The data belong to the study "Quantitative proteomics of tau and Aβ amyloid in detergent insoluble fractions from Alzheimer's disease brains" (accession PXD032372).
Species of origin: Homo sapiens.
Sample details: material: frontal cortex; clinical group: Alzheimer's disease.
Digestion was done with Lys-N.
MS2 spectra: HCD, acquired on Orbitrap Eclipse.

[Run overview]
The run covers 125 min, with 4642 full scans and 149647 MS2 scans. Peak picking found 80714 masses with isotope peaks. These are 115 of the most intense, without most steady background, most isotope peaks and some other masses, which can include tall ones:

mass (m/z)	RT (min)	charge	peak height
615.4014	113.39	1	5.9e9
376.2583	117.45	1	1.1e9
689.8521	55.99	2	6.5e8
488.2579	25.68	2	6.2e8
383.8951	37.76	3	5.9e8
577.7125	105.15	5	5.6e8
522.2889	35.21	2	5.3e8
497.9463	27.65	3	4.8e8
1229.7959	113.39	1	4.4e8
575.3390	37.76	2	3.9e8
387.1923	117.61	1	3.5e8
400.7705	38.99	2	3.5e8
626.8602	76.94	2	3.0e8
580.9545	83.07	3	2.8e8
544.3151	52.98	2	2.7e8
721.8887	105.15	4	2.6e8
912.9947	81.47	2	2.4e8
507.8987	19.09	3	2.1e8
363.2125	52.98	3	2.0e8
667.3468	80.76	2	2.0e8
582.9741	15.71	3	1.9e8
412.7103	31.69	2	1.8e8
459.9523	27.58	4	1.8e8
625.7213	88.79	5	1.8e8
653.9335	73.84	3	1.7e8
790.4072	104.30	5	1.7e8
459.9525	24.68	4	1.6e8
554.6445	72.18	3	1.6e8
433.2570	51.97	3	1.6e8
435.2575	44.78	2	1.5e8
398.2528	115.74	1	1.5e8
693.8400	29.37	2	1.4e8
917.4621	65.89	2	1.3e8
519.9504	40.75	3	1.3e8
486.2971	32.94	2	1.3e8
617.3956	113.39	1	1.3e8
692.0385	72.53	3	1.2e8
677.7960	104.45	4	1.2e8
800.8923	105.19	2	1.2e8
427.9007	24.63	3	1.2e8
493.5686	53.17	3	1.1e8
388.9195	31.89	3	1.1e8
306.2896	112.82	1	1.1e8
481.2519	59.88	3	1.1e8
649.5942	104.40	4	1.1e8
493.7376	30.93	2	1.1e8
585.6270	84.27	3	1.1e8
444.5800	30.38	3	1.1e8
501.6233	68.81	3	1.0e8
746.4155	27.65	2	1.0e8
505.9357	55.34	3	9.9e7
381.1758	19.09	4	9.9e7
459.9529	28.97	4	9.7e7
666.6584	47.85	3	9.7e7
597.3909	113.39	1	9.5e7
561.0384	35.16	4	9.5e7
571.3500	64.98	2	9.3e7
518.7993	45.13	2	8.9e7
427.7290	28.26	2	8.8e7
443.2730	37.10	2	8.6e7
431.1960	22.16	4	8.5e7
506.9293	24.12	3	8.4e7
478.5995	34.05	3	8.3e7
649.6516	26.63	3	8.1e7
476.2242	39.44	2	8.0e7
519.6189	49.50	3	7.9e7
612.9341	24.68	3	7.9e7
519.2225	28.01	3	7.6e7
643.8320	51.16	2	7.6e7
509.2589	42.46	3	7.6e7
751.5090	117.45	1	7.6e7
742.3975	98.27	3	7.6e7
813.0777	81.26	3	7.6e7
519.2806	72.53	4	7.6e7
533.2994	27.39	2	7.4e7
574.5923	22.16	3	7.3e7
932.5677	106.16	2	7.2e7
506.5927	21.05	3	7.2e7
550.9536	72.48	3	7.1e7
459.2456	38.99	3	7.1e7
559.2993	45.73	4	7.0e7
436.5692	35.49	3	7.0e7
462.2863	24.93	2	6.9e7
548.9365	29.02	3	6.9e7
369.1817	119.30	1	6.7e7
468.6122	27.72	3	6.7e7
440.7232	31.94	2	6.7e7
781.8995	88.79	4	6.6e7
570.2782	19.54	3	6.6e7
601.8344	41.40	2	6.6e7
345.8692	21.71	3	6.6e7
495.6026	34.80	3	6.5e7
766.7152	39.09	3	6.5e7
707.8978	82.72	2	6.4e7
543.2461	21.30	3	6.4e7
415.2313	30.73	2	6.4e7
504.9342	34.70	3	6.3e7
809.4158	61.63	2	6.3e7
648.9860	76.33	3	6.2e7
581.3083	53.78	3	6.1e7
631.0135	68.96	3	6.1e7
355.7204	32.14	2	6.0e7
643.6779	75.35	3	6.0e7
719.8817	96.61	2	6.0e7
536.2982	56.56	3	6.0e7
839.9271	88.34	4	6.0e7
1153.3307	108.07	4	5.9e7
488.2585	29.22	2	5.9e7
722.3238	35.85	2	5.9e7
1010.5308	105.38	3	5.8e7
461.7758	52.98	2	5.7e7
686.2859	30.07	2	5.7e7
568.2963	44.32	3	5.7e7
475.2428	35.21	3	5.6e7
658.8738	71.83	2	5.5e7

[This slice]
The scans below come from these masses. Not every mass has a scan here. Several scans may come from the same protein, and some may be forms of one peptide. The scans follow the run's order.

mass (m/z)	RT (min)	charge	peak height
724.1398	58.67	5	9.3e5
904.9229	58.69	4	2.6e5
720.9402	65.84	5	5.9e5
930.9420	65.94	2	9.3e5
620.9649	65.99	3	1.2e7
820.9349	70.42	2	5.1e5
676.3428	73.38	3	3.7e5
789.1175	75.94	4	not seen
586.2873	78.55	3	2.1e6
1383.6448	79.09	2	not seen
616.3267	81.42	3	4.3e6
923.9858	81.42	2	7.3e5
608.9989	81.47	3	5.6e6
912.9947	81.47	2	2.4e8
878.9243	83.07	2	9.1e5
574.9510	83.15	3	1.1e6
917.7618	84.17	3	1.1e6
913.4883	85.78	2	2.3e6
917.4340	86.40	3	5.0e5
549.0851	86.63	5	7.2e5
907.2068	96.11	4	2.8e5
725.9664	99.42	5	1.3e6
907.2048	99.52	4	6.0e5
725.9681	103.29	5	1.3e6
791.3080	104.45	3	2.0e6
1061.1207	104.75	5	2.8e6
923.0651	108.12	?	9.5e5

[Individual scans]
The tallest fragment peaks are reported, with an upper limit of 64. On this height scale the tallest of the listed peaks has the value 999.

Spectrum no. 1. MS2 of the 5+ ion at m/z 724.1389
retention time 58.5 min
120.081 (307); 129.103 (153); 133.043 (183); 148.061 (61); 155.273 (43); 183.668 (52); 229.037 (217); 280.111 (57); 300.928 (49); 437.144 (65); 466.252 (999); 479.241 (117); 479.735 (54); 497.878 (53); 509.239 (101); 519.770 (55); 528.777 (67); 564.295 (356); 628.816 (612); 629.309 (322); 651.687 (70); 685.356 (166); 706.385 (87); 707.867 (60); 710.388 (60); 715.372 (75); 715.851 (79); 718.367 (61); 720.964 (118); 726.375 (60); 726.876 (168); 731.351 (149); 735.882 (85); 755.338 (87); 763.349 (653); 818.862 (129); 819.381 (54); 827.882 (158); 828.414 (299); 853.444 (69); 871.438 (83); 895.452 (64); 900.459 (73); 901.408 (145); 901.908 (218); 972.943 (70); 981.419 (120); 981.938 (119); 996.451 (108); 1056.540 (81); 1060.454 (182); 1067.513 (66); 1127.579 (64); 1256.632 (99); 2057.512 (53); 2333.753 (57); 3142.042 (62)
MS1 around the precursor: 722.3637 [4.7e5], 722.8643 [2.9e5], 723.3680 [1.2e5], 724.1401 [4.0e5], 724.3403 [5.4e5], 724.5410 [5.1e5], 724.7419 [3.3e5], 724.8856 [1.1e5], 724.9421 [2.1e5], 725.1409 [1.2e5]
Peaks accounted for: 466.252 = y4; 763.349 = y13^2; 509.239 = y13^3; 827.882 = y14^2 +E; 901.408 = y15^2 +F; 981.419 = y16^2 +C(cam); 629.309 = b5; 479.241 = b8^2 +QLS; 1056.540 = b9 +V; 528.777 = b9^2; 1127.579 = b10 +A; 564.295 = b10^2; 1256.632 = b11 +E; 628.816 = b11^2; 685.356 = b12^2 +I; 735.882 = b13^2 +T; 828.414 = b15^2 +NA; 731.351 = y13-64^2; 818.862 = y14-18^2; 519.770 = b9-18^2; 726.876 = b13-18^2; 120.081 = Imm-F; 133.043 = Imm-C(cam); 901.908 = y15^2 iso1
Top hit: KAYHEQLSVAEITNAC(cam)FEPANQM(ox)VKC(cam)DPRHG
Chance of being right: 90%

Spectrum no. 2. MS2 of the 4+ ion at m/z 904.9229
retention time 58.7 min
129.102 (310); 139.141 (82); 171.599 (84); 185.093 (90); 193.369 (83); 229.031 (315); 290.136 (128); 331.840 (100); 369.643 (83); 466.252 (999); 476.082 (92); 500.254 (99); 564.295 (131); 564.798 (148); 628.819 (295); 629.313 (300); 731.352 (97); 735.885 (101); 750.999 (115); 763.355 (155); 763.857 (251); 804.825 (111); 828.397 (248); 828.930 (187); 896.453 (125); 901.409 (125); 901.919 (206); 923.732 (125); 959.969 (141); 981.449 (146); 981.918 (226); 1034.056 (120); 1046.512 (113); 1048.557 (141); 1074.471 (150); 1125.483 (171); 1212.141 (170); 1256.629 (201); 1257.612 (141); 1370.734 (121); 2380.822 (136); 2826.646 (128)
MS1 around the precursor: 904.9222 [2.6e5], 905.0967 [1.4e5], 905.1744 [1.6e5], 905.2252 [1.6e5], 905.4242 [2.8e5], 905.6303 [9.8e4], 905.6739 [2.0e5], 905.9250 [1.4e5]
The same neutral mass as scan 1, at another charge and at about the same time. The peaks in common include that scan's b5, b10^2, b11, b11^2, b13^2, y4, y13^2 and y15^2.
Peaks accounted for: 466.252 = y4; 763.355 = y13^2; 901.409 = y15^2 +FE; 629.313 = b5; 564.295 = b10^2; 1256.629 = b11 +E; 628.819 = b11^2; 735.885 = b13^2 +IT; 731.352 = y13-64^2; 564.798 = b10^2 iso1; 763.857 = y13^2 iso1
Top hit: KAYHEQLSVAEITNAC(cam)FEPANQM(ox)VKC(cam)DPRHG
Chance of being right: 90%

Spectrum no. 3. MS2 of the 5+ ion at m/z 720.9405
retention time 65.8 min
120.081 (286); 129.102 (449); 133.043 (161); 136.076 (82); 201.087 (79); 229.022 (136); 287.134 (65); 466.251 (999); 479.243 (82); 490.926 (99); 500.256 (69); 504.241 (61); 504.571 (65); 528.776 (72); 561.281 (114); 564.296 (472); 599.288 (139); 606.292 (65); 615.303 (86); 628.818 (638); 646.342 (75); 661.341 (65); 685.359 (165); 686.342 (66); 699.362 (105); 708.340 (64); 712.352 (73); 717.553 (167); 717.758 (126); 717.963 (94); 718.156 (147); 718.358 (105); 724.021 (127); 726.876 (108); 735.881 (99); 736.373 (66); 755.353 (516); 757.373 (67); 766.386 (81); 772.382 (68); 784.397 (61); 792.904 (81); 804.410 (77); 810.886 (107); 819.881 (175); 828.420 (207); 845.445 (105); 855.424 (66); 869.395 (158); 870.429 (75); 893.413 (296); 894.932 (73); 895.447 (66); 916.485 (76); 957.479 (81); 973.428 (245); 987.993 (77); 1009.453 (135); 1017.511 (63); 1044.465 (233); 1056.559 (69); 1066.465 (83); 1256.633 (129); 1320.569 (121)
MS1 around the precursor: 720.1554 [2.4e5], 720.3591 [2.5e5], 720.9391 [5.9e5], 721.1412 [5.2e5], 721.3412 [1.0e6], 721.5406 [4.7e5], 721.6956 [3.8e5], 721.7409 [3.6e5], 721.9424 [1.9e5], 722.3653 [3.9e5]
Relative to scan 1, this peptide measures about 15.99 Da lighter. Shared peaks include scan 1's b9^2, b10^2, b11, b11^2, b12^2, b13^2, b15^2 and y4. Shifted by that mass, divided by the ion's charge: that scan's y13^2 to 755.353, y14^2 to 819.881, y15^2 to 893.413, y16^2 to 973.428.
Peaks accounted for: 466.251 = y4; 869.395 = y7 +KC(cam)D; 755.353 = y13^2; 819.881 = y14^2 +E; 893.413 = y15^2 +F; 973.428 = y16^2 +C(cam); 500.256 = b4; 757.373 = b6 +EQ; 957.479 = b8 +LS; 479.243 = b8^2; 1056.559 = b9 +V; 528.776 = b9^2; 564.296 = b10^2 +A; 1256.633 = b11 +E; 628.818 = b11^2; 685.359 = b12^2 +I; 735.881 = b13^2 +T; 490.926 = b13^3; 792.904 = b14^2 +N; 828.420 = b15^2 +A; 726.876 = b13-18^2; 784.397 = b14-17^2; 201.087 = AE internal; 287.134 = TNA internal; 120.081 = Imm-F; 133.043 = Imm-C(cam); 136.076 = Imm-Y
Top hit: KAYHEQLSVAEITNAC(cam)FEPANQMVKC(cam)DPRHG
Chance of being right: 99%

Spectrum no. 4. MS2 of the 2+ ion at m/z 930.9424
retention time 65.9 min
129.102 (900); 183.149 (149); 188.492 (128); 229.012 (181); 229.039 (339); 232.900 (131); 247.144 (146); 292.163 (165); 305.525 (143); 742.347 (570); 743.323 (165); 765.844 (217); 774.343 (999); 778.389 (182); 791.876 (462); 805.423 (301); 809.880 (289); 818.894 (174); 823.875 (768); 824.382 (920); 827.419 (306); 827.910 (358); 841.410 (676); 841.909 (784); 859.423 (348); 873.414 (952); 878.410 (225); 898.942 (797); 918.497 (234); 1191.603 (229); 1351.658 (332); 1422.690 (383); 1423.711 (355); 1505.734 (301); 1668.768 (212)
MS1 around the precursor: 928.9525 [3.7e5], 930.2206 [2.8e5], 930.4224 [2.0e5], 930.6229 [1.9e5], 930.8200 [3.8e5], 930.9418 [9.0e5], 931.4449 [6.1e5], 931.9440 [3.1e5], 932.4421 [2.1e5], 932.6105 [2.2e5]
Peaks accounted for: 805.423 = y7; 918.497 = y8 +L; 1191.603 = y10 +C(cam)L; 1351.658 = y11 +C(cam); 1422.690 = y12 +A; 292.163 = b2 +KY; 774.343 = b12^2; 823.875 = b13^2 +V; 873.414 = b14^2 +V; 765.844 = b12-17^2; 898.942 = p-64^2; 824.382 = b13^2 iso1
Top hit: KYM(ox)AC(cam)C(cam)LLYRGDVVP
Chance of being right: 99%

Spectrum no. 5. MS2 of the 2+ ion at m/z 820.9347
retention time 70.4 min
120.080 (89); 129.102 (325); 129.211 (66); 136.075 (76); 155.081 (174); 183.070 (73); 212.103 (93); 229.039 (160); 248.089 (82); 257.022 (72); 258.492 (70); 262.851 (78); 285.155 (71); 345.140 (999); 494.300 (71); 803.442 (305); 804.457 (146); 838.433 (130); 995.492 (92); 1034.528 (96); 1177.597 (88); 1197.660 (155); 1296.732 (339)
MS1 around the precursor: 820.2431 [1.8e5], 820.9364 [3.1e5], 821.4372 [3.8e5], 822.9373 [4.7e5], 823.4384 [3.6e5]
Peaks accounted for: 248.089 = y3 +GGD; 345.140 = y4 +P; 838.433 = y9; 803.442 = b7; 1197.660 = b11; 1296.732 = b12 +V; 155.081 = PG internal; 212.103 = PGG internal; 285.155 = GIN internal; 494.300 = PPTVV internal; 136.075 = Imm-Y
Top hit: KVGINYQPPTVVPGGD
Chance of being right: 90%

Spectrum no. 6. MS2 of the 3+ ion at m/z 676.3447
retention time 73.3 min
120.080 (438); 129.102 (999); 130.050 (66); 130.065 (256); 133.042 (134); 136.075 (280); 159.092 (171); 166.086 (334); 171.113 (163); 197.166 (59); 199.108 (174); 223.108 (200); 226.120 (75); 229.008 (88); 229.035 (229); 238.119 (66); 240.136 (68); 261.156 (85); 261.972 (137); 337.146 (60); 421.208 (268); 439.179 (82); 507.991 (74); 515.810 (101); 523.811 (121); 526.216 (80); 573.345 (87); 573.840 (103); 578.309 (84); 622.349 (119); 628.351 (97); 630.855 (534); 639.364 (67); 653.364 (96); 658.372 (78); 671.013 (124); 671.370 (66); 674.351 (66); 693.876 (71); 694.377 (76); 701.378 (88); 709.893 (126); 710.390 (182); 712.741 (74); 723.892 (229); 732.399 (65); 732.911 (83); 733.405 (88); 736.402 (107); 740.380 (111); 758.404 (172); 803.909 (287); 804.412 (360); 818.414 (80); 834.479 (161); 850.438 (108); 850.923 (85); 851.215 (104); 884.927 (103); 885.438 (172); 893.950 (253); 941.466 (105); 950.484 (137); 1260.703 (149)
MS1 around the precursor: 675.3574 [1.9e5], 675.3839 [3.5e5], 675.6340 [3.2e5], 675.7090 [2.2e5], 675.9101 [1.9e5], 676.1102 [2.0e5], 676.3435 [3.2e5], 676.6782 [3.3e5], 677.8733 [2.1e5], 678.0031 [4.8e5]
Peaks accounted for: 166.086 = y1 +F; 223.108 = y2 +G; 421.208 = y4 +PT; 523.811 = b8^2; 573.345 = b9^2 +V; 1260.703 = b10 +D; 630.855 = b10^2; 723.892 = b11^2 +W; 803.909 = b12^2 +C(cam); 622.349 = b10-17^2; 893.950 = b14-18^2; 120.080 = Imm-F; 133.042 = Imm-C(cam); 159.092 = Imm-W; 804.412 = b12^2 iso1
Top hit: KTK(cam)RSIQFVDWC(cam)PTGF
Chance of being right: 35%

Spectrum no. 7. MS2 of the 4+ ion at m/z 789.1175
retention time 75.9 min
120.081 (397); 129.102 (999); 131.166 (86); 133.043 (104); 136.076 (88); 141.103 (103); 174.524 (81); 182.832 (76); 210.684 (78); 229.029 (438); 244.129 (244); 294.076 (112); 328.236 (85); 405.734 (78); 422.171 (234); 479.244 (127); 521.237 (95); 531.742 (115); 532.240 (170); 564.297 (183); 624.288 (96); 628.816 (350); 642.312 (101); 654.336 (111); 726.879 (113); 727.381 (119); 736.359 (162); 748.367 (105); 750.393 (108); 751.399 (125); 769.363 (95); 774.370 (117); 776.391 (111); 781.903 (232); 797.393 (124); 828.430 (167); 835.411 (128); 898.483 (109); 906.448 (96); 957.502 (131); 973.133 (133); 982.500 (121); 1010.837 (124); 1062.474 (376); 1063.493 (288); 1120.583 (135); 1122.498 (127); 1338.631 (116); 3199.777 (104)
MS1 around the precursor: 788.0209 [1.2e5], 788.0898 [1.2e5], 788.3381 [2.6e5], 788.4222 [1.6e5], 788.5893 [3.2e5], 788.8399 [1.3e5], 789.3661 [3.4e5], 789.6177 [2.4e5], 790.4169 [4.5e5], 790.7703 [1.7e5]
Compared with scan 3, this peptide measures about 447.23 Da lighter. Shared peaks include scan 3's b8^2, b10^2, b11^2 and b15^2. Moved by the same mass, divided by the ion's charge: that scan's y7 to 422.171 (y3 here), y13^2 to 531.742 (y9^2 here).
Peaks accounted for: 294.076 = y2 +C(cam)D; 422.171 = y3 +K; 521.237 = y4 +V; 1062.474 = y9; 531.742 = y9^2; 479.244 = b8^2; 564.297 = b10^2 +VA; 628.816 = b11^2 +E; 828.430 = b15^2; 726.879 = b13-18^2; 120.081 = Imm-F; 133.043 = Imm-C(cam); 136.076 = Imm-Y; 727.381 = b13-18^2 iso1
Top hit: KAYHEQLSVAEITNAC(cam)FEPANQMVKC(cam)D
Chance of being right: 90%

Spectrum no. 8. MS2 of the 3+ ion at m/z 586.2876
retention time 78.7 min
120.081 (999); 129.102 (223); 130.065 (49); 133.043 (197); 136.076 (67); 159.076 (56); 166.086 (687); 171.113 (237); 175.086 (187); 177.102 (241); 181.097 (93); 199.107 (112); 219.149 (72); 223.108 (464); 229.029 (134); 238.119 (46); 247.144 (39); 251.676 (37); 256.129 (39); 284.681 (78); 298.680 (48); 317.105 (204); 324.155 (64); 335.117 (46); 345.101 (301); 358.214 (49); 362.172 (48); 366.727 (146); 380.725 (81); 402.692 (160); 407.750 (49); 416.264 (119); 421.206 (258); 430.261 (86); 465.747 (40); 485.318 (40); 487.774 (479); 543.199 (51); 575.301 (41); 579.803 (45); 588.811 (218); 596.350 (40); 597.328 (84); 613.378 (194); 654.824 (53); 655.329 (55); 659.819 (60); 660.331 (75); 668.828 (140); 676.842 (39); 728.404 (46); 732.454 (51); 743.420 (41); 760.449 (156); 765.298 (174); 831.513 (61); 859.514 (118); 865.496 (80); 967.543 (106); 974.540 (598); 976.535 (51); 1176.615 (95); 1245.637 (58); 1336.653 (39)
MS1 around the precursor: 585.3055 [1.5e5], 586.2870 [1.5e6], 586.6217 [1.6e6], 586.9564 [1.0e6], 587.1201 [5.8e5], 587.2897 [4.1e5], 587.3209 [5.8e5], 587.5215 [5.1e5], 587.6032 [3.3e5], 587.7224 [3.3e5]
Peaks accounted for: 166.086 = y1 +F; 223.108 = y2 +G; 324.155 = y3 +T; 421.206 = y4 +P; 485.318 = b4; 613.378 = b5 +Q; 760.449 = b6 +F; 380.725 = b6^2; 859.514 = b7 +V; 430.261 = b7^2; 974.540 = b8 +D; 487.774 = b8^2; 1176.615 = b9 +W(ox); 588.811 = b9^2; 1336.653 = b10 +C(cam); 668.828 = b10^2; 765.298 = y6-18; 596.350 = b5-17; 298.680 = b5-17^2; 743.420 = b6-17; 579.803 = b9-18^2; 659.819 = b10-18^2; 732.454 = a6; 831.513 = a7; 159.076 = TG internal; 171.113 = PT-28 internal; 181.097 = PT-18 internal; 199.107 = PT internal; 219.149 = FV-28 internal; 238.119 = PTG-18 internal; 247.144 = FV internal; 256.129 = PTG internal; 362.172 = FVD internal; 120.081 = Imm-F; 133.043 = Imm-C(cam)
Top hit: KRSIQFVDW(ox)C(cam)PTGF
Chance of being right: 90%

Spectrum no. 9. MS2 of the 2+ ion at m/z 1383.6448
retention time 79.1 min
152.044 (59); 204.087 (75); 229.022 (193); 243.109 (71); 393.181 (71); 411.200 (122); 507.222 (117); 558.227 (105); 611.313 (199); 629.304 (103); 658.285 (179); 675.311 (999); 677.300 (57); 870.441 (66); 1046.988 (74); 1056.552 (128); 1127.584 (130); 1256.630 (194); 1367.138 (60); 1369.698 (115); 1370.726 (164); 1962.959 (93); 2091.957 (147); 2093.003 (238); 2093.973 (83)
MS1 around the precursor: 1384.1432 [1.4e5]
Relative to scan 1, this peptide measures about 850.38 Da lighter. Recurring here: that scan's b5, b9, b10 and b11.
Peaks accounted for: 393.181 = y3 +QM(ox)V; 507.222 = y4 +N; 675.311 = y6 +PA; 629.304 = b5; 870.441 = b7 +QL; 1056.552 = b9 +SV; 1127.584 = b10 +A; 1256.630 = b11 +E; 1369.698 = b12 +I; 1962.959 = b17; 2091.957 = b18 +E; 611.313 = y6-64; 658.285 = y6-17; 243.109 = NQ internal; 411.200 = PANQ internal; 558.227 = YHEQ internal
Top hit: KAYHEQLSVAEITNAC(cam)FEPANQM(ox)V
Chance of being right: 90%

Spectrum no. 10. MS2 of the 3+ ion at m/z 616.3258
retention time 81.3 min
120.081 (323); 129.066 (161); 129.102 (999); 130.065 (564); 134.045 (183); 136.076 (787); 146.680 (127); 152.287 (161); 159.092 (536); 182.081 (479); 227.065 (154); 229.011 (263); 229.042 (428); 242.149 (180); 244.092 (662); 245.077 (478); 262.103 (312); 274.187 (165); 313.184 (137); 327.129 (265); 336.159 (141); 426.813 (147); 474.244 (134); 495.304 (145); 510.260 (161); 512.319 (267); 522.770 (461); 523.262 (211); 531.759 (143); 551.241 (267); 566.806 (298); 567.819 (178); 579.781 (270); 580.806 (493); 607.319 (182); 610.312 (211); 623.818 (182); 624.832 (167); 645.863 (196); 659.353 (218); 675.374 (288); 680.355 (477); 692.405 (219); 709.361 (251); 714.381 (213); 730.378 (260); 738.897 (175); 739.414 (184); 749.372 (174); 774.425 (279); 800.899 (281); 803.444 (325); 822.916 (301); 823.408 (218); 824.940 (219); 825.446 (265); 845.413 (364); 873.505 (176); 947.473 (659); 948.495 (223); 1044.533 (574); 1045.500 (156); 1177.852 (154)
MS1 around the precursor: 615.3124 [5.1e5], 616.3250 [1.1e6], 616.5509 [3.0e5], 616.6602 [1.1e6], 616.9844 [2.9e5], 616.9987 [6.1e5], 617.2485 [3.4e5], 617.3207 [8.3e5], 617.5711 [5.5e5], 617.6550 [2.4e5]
Peaks accounted for: 551.241 = y6; 749.372 = y8 +VV; 947.473 = y10 +PT; 1044.533 = y11 +P; 512.319 = b5; 675.374 = b6 +Y; 803.444 = b7 +Q; 822.916 = b16^2; 610.312 = p-18^3; 136.076 = Imm-Y
Top hit: KVGINYQPPTVVPGGDLA, carrying a sodium ion in place of a proton (+21.982 Da) at an undetermined site
Chance of being right: 40%

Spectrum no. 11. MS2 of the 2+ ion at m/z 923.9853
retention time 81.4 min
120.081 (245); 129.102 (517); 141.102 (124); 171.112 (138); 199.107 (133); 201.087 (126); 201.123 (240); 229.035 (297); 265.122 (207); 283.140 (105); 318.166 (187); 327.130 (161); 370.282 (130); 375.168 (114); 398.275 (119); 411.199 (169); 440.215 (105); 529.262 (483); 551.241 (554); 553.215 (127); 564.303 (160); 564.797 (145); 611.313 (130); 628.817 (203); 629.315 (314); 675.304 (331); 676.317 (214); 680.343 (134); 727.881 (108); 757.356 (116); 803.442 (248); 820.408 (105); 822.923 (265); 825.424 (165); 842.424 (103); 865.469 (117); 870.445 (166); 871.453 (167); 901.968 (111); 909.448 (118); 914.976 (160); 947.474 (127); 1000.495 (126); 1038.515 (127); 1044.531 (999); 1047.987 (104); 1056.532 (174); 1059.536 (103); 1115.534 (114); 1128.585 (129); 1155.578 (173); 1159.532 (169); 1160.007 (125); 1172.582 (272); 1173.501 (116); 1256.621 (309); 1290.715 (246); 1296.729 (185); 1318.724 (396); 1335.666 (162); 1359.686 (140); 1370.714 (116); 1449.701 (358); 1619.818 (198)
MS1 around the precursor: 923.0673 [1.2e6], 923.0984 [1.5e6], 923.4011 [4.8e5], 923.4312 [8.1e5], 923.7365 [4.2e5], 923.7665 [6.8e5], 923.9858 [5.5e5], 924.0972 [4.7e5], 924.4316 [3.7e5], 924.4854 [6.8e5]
Peaks accounted for: 551.241 = y6; 947.474 = y10; 1044.531 = y11 +P; 1172.582 = y12 +Q; 1335.666 = y13 +Y; 1449.701 = y14 +N; 1619.818 = y16 +GI; 398.275 = b4; 803.442 = b7 +NYQ; 1296.729 = b12; 822.923 = b16^2; 1155.578 = y12-17; 870.445 = b17-18^2; 370.282 = a4; 914.976 = p-18^2
Top hit: KVGINYQPPTVVPGGDLA with a sodium ion in place of a proton (+21.982 Da); the site is not settled
Chance of being right: 40%

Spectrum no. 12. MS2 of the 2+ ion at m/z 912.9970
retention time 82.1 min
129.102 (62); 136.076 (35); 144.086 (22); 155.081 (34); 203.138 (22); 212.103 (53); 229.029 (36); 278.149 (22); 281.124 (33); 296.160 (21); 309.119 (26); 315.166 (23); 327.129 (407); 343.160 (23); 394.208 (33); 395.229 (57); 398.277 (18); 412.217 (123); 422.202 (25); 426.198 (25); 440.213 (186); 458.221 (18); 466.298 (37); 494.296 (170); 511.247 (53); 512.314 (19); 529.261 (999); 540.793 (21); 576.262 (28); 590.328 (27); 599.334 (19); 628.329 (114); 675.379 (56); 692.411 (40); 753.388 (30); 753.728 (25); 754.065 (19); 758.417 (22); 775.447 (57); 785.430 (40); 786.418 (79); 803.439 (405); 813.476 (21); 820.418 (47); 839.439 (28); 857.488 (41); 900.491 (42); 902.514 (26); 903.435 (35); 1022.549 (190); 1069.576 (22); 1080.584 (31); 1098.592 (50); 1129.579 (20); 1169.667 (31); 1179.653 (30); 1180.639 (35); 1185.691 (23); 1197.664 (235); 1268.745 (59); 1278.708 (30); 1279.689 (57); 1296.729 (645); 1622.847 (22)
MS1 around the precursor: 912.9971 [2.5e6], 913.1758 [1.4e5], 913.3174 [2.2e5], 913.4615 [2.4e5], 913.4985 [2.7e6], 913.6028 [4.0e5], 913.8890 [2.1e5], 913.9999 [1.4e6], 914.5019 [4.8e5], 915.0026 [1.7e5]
Compared with scan 5, this peptide measures about 184.12 Da heavier. Shared peaks include that scan's b7, b11 and b12. Shifted by that mass: that scan's y4 to 529.261 (y6 here), y9 to 1022.549 (y11 here).
Peaks accounted for: 203.138 = y2 +LA; 529.261 = y6; 628.329 = y7 +V; 1022.549 = y11; 398.277 = b4; 512.314 = b5 +N; 675.379 = b6 +Y; 803.439 = b7 +Q; 900.491 = b8 +P; 1098.592 = b10 +PT; 1197.664 = b11 +V; 599.334 = b11^2; 1296.729 = b12 +V; 1622.847 = b16; 511.247 = y6-18; 785.430 = b7-18; 786.418 = b7-17; 1080.584 = b10-18; 540.793 = b10-18^2; 1179.653 = b11-18; 1180.639 = b11-17; 590.328 = b11-18^2; 1278.708 = b12-18; 775.447 = a7; 1169.667 = a11; 155.081 = PG internal; 212.103 = PGG internal; 278.149 = PPT-18 internal; 296.160 = PPT internal; 327.129 = PGGD internal; 343.160 = GGDL internal; 395.229 = PPTV internal; 440.213 = PGGDL internal; 494.296 = PPTVV internal; 136.076 = Imm-Y
Top hit: KVGINYQPPTVVPGGDLA
Chance of being right: 99%

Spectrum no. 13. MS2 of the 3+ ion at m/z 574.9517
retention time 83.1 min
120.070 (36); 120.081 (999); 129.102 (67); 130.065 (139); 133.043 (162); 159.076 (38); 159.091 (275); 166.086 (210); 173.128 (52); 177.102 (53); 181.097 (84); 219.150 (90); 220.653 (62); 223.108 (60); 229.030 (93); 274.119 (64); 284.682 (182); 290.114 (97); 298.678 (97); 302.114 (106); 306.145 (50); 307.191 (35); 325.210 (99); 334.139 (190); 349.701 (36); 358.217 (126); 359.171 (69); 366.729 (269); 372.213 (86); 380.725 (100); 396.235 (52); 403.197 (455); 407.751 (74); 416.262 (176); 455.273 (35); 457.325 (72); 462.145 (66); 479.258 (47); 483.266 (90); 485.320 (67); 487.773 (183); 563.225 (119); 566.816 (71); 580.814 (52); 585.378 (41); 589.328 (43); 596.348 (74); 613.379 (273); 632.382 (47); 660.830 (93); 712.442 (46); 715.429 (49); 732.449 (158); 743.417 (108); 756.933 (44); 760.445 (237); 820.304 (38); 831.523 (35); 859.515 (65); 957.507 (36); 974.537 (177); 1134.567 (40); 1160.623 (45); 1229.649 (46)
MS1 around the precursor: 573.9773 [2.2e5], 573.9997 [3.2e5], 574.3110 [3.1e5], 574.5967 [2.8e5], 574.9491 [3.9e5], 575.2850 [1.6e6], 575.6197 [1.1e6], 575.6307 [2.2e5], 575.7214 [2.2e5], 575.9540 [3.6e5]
Compared with scan 8, this peptide measures about 34.01 Da lighter. Shared peaks include scan 8's b5, b6, b6^2, b7, b8, b8^2, y1 and y2.
Peaks accounted for: 166.086 = y1 +F; 223.108 = y2 +G; 306.145 = y3 +T(-h2o); 403.197 = y4 +P; 563.225 = y5 +C(cam); 485.320 = b4; 613.379 = b5 +Q; 307.191 = b5^2; 760.445 = b6 +F; 380.725 = b6^2; 859.515 = b7 +V; 974.537 = b8 +D; 487.773 = b8^2; 1160.623 = b9 +W; 580.814 = b9^2; 660.830 = b10^2 +C(cam); 596.348 = b5-17; 298.678 = b5-17^2; 743.417 = b6-17; 372.213 = b6-17^2; 957.507 = b8-17; 479.258 = b8-17^2; 457.325 = a4; 732.449 = a6; 831.523 = a7; 181.097 = PT(-h2o) internal; 274.119 = DW-28 internal; 302.114 = DW internal; 462.145 = DWC(cam) internal; 120.081 = Imm-F; 133.043 = Imm-C(cam); 159.091 = Imm-W
Top hit: KRSIQFVDWC(cam)PT(-h2o)GF
Chance of being right: 90%

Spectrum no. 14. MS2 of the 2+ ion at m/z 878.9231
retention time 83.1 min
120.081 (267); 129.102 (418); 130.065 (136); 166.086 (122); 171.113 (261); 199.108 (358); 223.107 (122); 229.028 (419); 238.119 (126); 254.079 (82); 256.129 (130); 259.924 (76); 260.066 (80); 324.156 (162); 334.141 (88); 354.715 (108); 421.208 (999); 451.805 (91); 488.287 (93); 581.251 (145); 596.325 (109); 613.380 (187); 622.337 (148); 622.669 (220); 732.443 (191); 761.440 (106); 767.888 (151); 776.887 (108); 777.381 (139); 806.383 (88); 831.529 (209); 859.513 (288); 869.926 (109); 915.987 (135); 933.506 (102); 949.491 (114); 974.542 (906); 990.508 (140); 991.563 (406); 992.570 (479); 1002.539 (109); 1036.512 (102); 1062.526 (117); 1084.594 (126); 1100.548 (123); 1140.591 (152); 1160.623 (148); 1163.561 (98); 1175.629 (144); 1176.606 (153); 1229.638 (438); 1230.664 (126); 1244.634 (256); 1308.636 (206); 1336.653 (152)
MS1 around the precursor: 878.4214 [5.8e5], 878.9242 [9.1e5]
Same neutral mass as scan 8, at another charge, but 4 min later. Recurring here: that scan's b7, b8, b9, b10, y1, y2, y3 and y4.
Peaks accounted for: 166.086 = y1 +F; 223.107 = y2 +G; 324.156 = y3 +T; 421.208 = y4 +P; 613.380 = b5; 859.513 = b7 +FV; 974.542 = b8 +D; 1176.606 = b9 +W(ox); 1336.653 = b10 +C(cam); 767.888 = b12^2 +PT; 869.926 = p-18^2; 238.119 = PTG-18 internal; 256.129 = PTG internal; 488.287 = IQFV internal; 120.081 = Imm-F
Top hit: KRSIQFVDW(ox)C(cam)PTGF
Chance of being right: 90%

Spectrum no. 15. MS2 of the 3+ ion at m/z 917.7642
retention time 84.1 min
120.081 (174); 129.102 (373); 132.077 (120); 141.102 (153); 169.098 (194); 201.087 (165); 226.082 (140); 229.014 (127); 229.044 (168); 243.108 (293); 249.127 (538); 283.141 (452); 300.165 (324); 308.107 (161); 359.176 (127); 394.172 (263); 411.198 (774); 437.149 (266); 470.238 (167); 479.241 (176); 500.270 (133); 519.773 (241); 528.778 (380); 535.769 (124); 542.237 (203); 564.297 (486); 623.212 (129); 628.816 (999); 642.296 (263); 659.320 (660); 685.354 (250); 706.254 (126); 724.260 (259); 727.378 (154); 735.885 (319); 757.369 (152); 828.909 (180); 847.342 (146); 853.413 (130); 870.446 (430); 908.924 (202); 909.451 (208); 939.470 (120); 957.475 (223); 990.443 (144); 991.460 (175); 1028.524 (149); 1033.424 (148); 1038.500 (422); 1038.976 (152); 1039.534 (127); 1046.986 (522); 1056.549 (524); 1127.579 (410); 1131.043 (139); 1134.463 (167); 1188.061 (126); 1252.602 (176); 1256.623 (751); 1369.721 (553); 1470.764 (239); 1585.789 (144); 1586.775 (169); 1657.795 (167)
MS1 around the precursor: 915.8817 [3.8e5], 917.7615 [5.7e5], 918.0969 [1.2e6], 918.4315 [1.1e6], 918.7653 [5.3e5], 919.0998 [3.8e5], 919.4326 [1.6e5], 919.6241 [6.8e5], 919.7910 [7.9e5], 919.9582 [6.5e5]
Relative to scan 9, this peptide measures about 15.00 Da lighter. The peaks in common include scan 9's b7, b9, b10, b11 and b12.
Peaks accounted for: 249.127 = y2 +MV; 659.320 = y6; 500.270 = b4; 757.369 = b6 +EQ; 870.446 = b7 +L; 957.475 = b8 +S; 479.241 = b8^2; 1056.549 = b9 +V; 528.778 = b9^2; 1127.579 = b10 +A; 564.297 = b10^2; 1256.623 = b11 +E; 628.816 = b11^2; 1369.721 = b12 +I; 685.354 = b12^2; 1470.764 = b13 +T; 735.885 = b13^2; 1585.789 = b14 +N(deam); 828.909 = b15^2 +A; 908.924 = b16^2 +C(cam); 1046.986 = b18^2 +FE; 1131.043 = b20^2 +PA; 1188.061 = b21^2 +N; 359.176 = y3-18; 642.296 = y6-17; 853.413 = b7-17; 939.470 = b8-18; 470.238 = b8-18^2; 1039.534 = b9-17; 519.773 = b9-18^2; 727.378 = b13-17^2; 141.102 = PA-28 internal; 169.098 = PA internal; 201.087 = AE internal; 243.108 = NQ internal; 283.141 = PAN internal; 308.107 = C(cam)F internal; 411.198 = PANQ internal; 437.149 = C(cam)FE internal; 542.237 = PANQM internal; 120.081 = Imm-F
Top hit: KAYHEQLSVAEITN(deam)AC(cam)FEPANQMV
Chance of being right: 98%

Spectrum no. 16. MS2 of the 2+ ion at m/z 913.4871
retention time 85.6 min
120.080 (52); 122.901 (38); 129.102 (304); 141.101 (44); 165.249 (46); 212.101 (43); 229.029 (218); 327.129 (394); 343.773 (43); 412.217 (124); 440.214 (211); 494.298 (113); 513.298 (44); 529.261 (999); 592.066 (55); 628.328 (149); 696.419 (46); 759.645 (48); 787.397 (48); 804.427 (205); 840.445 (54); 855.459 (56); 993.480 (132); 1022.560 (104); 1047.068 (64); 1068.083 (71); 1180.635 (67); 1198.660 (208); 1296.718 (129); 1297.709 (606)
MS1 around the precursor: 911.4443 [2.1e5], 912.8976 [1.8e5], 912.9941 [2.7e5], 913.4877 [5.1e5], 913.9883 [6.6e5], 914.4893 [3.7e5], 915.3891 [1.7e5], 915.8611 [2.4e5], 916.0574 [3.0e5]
Against scan 12, the neutral mass is about 0.98 Da heavier. Recurring here: that scan's y6, y7 and y11. Shifted by that mass: that scan's b5 to 513.298, b7 to 804.427, b11 to 1198.660, b12 to 1297.709.
Peaks accounted for: 529.261 = y6; 628.328 = y7 +V; 1022.560 = y11; 513.298 = b5; 804.427 = b7 +YQ; 1198.660 = b11; 1297.709 = b12 +V; 787.397 = b7-17; 1180.635 = b11-18; 212.101 = PGG internal; 327.129 = PGGD internal; 440.214 = PGGDL internal; 494.298 = PPTVV internal
Top hit: KVGIN(deam)YQPPTVVPGGDLA
Chance of being right: 55%

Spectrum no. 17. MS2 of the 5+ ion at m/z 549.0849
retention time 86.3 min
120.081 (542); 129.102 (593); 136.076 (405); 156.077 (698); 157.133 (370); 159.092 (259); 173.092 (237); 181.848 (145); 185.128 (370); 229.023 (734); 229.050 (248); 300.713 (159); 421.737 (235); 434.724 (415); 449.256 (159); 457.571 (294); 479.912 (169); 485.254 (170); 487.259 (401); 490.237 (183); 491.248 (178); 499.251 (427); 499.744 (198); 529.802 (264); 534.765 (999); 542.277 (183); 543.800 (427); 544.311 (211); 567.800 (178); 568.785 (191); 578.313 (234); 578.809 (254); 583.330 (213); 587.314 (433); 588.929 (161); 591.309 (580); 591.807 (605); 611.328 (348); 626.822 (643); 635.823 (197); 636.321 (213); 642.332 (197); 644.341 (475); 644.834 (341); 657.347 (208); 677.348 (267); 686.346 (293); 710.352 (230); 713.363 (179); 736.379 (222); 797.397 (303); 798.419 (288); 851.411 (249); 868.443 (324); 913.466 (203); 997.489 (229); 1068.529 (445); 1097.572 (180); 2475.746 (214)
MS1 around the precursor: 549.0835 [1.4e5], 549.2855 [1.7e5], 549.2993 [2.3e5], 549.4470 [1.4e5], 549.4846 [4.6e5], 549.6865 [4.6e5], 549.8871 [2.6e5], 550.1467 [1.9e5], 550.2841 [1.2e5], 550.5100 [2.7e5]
Peaks accounted for: 156.077 = y1 +H; 611.328 = y5; 797.397 = y6 +W; 868.443 = y7 +A; 434.724 = y7^2; 997.489 = y8 +E; 499.251 = y8^2; 1068.529 = y9 +A; 534.765 = y9^2; 591.309 = y10^2 +I; 626.822 = y11^2 +A; 677.348 = y12^2 +T; 421.737 = b7^2; 487.259 = b8^2 +M; 543.800 = b9^2 +L; 587.314 = b10^2 +S; 644.341 = b11^2 +N; 851.411 = y7-17; 490.237 = y8-18^2; 578.313 = b10-18^2; 578.809 = b10-17^2; 635.823 = b11-17^2; 686.346 = b12-17^2; 736.379 = b13-18^2; 157.133 = AI-28 internal; 173.092 = TA internal; 185.128 = AI internal; 159.092 = Imm-W; 591.807 = y10^2 iso1; 636.321 = b11-17^2 iso1
Top hit: KVQRAVC(cam)MLSNTTAIAEAWARLDH
Chance of being right: 99%

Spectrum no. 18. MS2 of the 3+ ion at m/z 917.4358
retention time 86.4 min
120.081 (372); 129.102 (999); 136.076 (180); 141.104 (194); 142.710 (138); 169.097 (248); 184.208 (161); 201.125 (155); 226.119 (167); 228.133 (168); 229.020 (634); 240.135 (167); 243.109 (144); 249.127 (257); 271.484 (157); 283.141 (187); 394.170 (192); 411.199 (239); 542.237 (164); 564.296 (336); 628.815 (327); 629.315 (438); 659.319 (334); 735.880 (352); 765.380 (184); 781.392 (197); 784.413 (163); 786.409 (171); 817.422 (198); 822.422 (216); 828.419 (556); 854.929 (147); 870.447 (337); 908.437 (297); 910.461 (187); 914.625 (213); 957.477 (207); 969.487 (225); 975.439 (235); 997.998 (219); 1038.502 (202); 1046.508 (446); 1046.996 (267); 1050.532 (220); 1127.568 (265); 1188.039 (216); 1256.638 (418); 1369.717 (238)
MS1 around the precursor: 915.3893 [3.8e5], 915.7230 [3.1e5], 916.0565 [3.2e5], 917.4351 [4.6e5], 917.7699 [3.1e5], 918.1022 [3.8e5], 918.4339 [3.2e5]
Against scan 15, the neutral mass is about 0.99 Da lighter. Shared peaks include that scan's b10, b10^2, b11, b11^2, b12, b13^2, y2 and y6. Moved by the same mass, divided by the ion's charge: that scan's b15^2 to 828.419, b16^2 to 908.437, b18^2 to 1046.508.
Peaks accounted for: 249.127 = y2 +MV; 659.319 = y6; 629.315 = b5; 870.447 = b7 +QL; 957.477 = b8 +S; 1127.568 = b10 +VA; 564.296 = b10^2; 1256.638 = b11 +E; 628.815 = b11^2; 1369.717 = b12 +I; 735.880 = b13^2 +T; 828.419 = b15^2 +NA; 908.437 = b16^2 +C(cam); 1046.508 = b18^2 +FE; 141.104 = PA-28 internal; 169.097 = PA internal; 201.125 = LS internal; 243.109 = NQ internal; 283.141 = PAN internal; 411.199 = PANQ internal; 542.237 = PANQM internal; 120.081 = Imm-F; 136.076 = Imm-Y
Top hit: KAYHEQLSVAEITNAC(cam)FEPANQMV
Chance of being right: 90%

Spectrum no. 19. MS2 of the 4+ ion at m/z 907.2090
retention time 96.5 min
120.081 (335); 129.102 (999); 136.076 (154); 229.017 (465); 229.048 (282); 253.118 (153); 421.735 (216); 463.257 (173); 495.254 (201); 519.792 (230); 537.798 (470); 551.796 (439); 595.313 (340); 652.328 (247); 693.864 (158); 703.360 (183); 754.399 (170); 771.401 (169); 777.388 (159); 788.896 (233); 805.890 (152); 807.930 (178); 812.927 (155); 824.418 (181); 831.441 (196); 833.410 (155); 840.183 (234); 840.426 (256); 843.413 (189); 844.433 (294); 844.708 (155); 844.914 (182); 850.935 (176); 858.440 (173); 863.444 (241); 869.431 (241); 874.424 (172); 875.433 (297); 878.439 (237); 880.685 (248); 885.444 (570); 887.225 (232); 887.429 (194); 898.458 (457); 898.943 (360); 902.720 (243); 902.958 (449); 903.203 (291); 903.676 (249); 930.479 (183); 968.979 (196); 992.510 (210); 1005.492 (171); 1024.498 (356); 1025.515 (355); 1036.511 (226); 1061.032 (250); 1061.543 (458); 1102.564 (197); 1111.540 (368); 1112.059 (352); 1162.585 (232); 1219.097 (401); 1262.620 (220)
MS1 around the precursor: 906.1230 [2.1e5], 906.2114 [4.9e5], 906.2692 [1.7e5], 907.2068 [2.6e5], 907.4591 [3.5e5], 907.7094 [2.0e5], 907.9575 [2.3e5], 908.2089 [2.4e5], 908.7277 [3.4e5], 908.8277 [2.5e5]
Peaks accounted for: 253.118 = y2 +YA; 887.429 = y7; 1024.498 = y8 +H; 833.410 = y13^2; 968.979 = y16^2 +AEA; 1025.515 = y17^2 +I; 1061.032 = y18^2 +A; 1111.540 = y19^2 +T; 1219.097 = y21^2 +NT; 1262.620 = y22^2 +S; 421.735 = b7^2; 495.254 = b8^2 +M(ox); 1102.564 = b9 +L; 551.796 = b9^2; 595.313 = b10^2 +S; 652.328 = b11^2 +N; 788.896 = b14^2 +TTA; 869.431 = y7-18; 824.418 = y13-18^2; 693.864 = b12-18^2; 902.720 = p-18^4; 902.958 = p-17^4; 120.081 = Imm-F; 136.076 = Imm-Y; 903.203 = p-17^4 iso1; 1061.543 = y18^2 iso1
Top hit: KVQRAVC(cam)M(ox)LSNTTAIAEAWARLDHKFDLMYA
Chance of being right: 90%

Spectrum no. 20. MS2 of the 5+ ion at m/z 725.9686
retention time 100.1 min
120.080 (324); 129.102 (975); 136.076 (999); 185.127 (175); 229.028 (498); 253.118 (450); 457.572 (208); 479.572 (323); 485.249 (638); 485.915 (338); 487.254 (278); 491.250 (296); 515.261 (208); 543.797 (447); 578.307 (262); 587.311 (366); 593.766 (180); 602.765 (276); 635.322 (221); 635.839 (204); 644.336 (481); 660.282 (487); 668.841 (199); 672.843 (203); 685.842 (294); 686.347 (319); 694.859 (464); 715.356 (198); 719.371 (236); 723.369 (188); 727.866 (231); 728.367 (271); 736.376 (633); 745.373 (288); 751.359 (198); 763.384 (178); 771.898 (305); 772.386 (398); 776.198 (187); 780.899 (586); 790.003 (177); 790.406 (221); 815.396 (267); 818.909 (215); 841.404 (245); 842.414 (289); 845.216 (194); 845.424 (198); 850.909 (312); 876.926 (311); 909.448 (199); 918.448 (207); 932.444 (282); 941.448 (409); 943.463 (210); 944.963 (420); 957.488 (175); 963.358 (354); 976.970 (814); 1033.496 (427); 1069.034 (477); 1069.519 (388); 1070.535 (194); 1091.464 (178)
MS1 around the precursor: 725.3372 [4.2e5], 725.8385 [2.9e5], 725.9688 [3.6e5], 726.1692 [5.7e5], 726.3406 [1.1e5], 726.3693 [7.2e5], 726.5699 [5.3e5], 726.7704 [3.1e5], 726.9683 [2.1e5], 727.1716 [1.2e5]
Compared with scan 17, this peptide measures about 884.42 Da heavier. The peaks in common include that scan's b8^2, b9^2, b10^2 and b11^2. Shifted by that mass, divided by the ion's charge: scan 17's y7^2 to 876.926 (y14^2 here), y8^2 to 941.448 (y15^2 here), y9^2 to 976.970 (y16^2 here), y10^2 to 1033.496 (y17^2 here), y11^2 to 1069.034 (y18^2 here).
Peaks accounted for: 253.118 = y2 +YA; 841.404 = y13^2; 876.926 = y14^2 +A; 941.448 = y15^2 +E; 976.970 = y16^2 +A; 1033.496 = y17^2 +I; 1069.034 = y18^2 +A; 487.254 = b8^2; 543.797 = b9^2 +L; 587.311 = b10^2 +S; 644.336 = b11^2 +N; 694.859 = b12^2 +T; 745.373 = b13^2 +T; 780.899 = b14^2 +A; 909.448 = y15-64^2; 932.444 = y15-18^2; 944.963 = y16-64^2; 578.307 = b10-18^2; 635.322 = b11-18^2; 685.842 = b12-18^2; 686.347 = b12-17^2; 736.376 = b13-18^2; 771.898 = b14-18^2; 772.386 = b14-17^2; 185.127 = AI internal; 120.080 = Imm-F; 136.076 = Imm-Y
Top hit: KVQRAVC(cam)MLSNTTAIAEAWARLDHKFDLM(ox)YA
Chance of being right: 90%

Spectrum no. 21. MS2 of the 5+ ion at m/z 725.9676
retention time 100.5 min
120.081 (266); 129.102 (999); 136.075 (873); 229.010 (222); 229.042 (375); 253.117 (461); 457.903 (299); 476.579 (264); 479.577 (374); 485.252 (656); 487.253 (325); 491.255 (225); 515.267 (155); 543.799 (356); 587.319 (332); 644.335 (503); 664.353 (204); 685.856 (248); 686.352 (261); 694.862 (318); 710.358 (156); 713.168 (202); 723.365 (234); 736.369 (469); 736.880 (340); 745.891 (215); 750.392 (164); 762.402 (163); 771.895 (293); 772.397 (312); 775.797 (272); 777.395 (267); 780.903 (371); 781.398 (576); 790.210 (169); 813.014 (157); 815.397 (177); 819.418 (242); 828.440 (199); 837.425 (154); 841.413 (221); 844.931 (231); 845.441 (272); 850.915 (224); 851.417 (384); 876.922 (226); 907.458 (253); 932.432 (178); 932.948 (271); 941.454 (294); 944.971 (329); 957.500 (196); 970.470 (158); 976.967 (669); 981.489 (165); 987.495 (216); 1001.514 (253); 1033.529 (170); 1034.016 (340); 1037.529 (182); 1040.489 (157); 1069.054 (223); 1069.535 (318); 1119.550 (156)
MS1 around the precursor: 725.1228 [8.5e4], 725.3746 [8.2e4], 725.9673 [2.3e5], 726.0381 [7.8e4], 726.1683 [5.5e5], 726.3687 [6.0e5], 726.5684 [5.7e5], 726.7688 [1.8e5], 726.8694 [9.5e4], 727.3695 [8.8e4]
Same precursor as scan 20 and at about the same time. Shared peaks include scan 20's b11^2, b12^2, b14^2, y2, y13^2, y14^2, y15^2 and y16^2.
Peaks accounted for: 253.117 = y2 +YA; 1040.489 = y8; 841.413 = y13^2; 876.922 = y14^2 +A; 941.454 = y15^2 +E; 976.967 = y16^2 +A; 1033.529 = y17^2 +I; 1119.550 = y19^2 +TA; 487.253 = b8^2; 543.799 = b9^2 +L; 587.319 = b10^2 +S; 644.335 = b11^2 +N; 694.862 = b12^2 +T; 780.903 = b14^2 +TA; 844.931 = y14-64^2; 932.432 = y15-18^2; 932.948 = y15-17^2; 944.971 = y16-64^2; 1001.514 = y17-64^2; 685.856 = b12-18^2; 686.352 = b12-17^2; 736.369 = b13-18^2; 736.880 = b13-17^2; 771.895 = b14-18^2; 772.397 = b14-17^2; 828.440 = b15-18^2; 713.168 = p-64^5; 120.081 = Imm-F; 136.075 = Imm-Y; 781.398 = b14^2 iso1
Top hit: KVQRAVC(cam)MLSNTTAIAEAWARLDHKFDLM(ox)YA
Chance of being right: 90%

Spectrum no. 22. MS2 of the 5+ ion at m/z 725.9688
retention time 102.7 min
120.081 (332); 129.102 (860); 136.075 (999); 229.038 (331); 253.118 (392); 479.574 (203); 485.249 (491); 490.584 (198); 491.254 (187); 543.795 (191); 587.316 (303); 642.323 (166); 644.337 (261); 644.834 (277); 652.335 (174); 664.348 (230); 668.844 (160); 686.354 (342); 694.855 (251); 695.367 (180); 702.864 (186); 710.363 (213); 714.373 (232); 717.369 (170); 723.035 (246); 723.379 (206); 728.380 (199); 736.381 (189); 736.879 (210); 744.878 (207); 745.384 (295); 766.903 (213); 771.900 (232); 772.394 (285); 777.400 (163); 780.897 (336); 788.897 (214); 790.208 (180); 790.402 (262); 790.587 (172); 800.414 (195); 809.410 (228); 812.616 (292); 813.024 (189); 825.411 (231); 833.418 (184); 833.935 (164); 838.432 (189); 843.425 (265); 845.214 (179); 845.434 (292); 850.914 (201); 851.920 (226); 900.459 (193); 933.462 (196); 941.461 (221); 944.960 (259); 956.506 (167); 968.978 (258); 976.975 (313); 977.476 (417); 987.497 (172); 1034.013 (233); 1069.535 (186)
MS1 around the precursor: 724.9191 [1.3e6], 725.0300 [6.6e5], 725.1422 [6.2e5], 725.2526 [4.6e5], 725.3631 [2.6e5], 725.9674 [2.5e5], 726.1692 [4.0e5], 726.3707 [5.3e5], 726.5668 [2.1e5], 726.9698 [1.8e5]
Peaks accounted for: nothing assigned
Top hit: no confident match

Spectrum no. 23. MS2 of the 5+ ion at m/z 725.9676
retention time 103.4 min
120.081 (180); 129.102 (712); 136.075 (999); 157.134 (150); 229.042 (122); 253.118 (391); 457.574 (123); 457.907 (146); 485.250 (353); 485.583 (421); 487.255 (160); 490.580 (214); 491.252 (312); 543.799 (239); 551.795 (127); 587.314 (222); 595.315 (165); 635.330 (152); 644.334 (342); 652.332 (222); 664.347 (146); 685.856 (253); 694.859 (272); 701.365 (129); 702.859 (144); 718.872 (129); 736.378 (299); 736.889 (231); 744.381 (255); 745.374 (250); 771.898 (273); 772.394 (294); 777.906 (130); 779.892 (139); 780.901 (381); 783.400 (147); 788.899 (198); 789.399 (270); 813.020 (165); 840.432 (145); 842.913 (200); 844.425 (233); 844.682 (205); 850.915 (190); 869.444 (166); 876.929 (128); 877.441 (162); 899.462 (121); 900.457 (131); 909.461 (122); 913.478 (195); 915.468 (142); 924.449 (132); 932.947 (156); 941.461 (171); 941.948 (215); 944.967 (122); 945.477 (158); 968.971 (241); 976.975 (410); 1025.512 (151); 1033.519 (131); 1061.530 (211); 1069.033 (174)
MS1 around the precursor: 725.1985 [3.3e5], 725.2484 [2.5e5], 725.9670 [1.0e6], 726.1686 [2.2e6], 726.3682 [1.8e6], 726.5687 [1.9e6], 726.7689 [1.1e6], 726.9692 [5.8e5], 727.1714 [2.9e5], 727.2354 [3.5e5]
Peaks accounted for: 253.118 = y2 +YA; 876.929 = y14^2; 941.461 = y15^2 +E; 976.975 = y16^2 +A; 1033.519 = y17^2 +I; 1069.033 = y18^2 +A; 487.255 = b8^2; 543.799 = b9^2 +L; 587.314 = b10^2 +S; 644.334 = b11^2 +N; 694.859 = b12^2 +T; 745.374 = b13^2 +T; 780.901 = b14^2 +A; 932.947 = y15-17^2; 944.967 = y16-64^2; 635.330 = b11-18^2; 685.856 = b12-18^2; 736.378 = b13-18^2; 771.898 = b14-18^2; 772.394 = b14-17^2; 120.081 = Imm-F; 136.075 = Imm-Y; 945.477 = y16-64^2 iso1
Top hit: KVQRAVC(cam)MLSNTTAIAEAWARLDHKFDLM(ox)YA
Chance of being right: 25%
Competing matches: KVQRAVC(cam)MLSNTTAIAEAW(ox)ARLDHKFDLMYA (10%)

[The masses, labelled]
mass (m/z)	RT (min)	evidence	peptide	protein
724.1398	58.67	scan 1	KAYHEQLSVAEITNAC(cam)FEPANQM(ox)VKC(cam)DPRHG	TUBA1B (or a close relative)
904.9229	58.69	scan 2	KAYHEQLSVAEITNAC(cam)FEPANQM(ox)VKC(cam)DPRHG	TUBA1B (or a close relative)
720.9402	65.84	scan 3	KAYHEQLSVAEITNAC(cam)FEPANQMVKC(cam)DPRHG	TUBA1B (or a close relative)
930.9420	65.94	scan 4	KYM(ox)AC(cam)C(cam)LLYRGDVVP	TUBA1B (or a close relative)
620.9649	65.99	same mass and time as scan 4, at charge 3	KYM(ox)AC(cam)C(cam)LLYRGDVVP	TUBA1B (or a close relative)
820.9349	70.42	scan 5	KVGINYQPPTVVPGGD	TUBA1B (or a close relative)
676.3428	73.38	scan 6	KTK(cam)RSIQFVDWC(cam)PTGF (only a guess)	TUBA1B (or a close relative), if the peptide is right
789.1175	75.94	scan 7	KAYHEQLSVAEITNAC(cam)FEPANQMVKC(cam)D	TUBA1B (or a close relative)
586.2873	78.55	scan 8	KRSIQFVDW(ox)C(cam)PTGF	TUBA1B (or a close relative)
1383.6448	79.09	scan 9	KAYHEQLSVAEITNAC(cam)FEPANQM(ox)V	TUBA1B (or a close relative)
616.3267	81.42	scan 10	KVGINYQPPTVVPGGDLA + a sodium ion in place of a proton (+21.982 Da) (site open) (only a guess)	TUBA1B (or a close relative), if the peptide is right
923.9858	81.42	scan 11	KVGINYQPPTVVPGGDLA plus a sodium ion in place of a proton (+21.982 Da), site not determined (only a guess)	TUBA1B (or a close relative), if the peptide is right
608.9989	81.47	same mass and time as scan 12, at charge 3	KVGINYQPPTVVPGGDLA	TUBA1B (or a close relative)
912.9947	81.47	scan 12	KVGINYQPPTVVPGGDLA	TUBA1B (or a close relative)
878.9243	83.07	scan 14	KRSIQFVDW(ox)C(cam)PTGF	TUBA1B (or a close relative)
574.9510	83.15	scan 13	KRSIQFVDWC(cam)PT(-h2o)GF	TUBA1B (or a close relative)
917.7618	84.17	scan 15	KAYHEQLSVAEITN(deam)AC(cam)FEPANQMV	TUBA1B (or a close relative)
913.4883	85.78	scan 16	KVGIN(deam)YQPPTVVPGGDLA (uncertain)	TUBA1B (or a close relative), if the peptide is right
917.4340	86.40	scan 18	KAYHEQLSVAEITNAC(cam)FEPANQMV	TUBA1B (or a close relative)
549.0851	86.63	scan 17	KVQRAVC(cam)MLSNTTAIAEAWARLDH	TUBA1B (or a close relative)
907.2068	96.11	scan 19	KVQRAVC(cam)M(ox)LSNTTAIAEAWARLDHKFDLMYA	TUBA1B (or a close relative)
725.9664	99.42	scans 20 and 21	KVQRAVC(cam)MLSNTTAIAEAWARLDHKFDLM(ox)YA	TUBA1B (or a close relative)
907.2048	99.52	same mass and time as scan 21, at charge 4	KVQRAVC(cam)MLSNTTAIAEAWARLDHKFDLM(ox)YA	TUBA1B (or a close relative)
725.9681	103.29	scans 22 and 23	KVQRAVC(cam)MLSNTTAIAEAWARLDHKFDLM(ox)YA (only a guess)	TUBA1B (or a close relative), if the peptide is right
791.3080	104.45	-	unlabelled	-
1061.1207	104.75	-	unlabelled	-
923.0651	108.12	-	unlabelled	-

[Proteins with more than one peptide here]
- Scans 1, 2, 3, 4, 5, 7, 8, 9, 12, 13, 14, 15, 17, 18, 19, 20 and 21: 9 peptides of Tubulin alpha-1B chain (TUBA1B, P68363). These scans cover residues 280-325 and 338-400 of its 451 residues. Each could also come from a close relative. Scans 6, 10, 11, 16 and 23 may belong here too.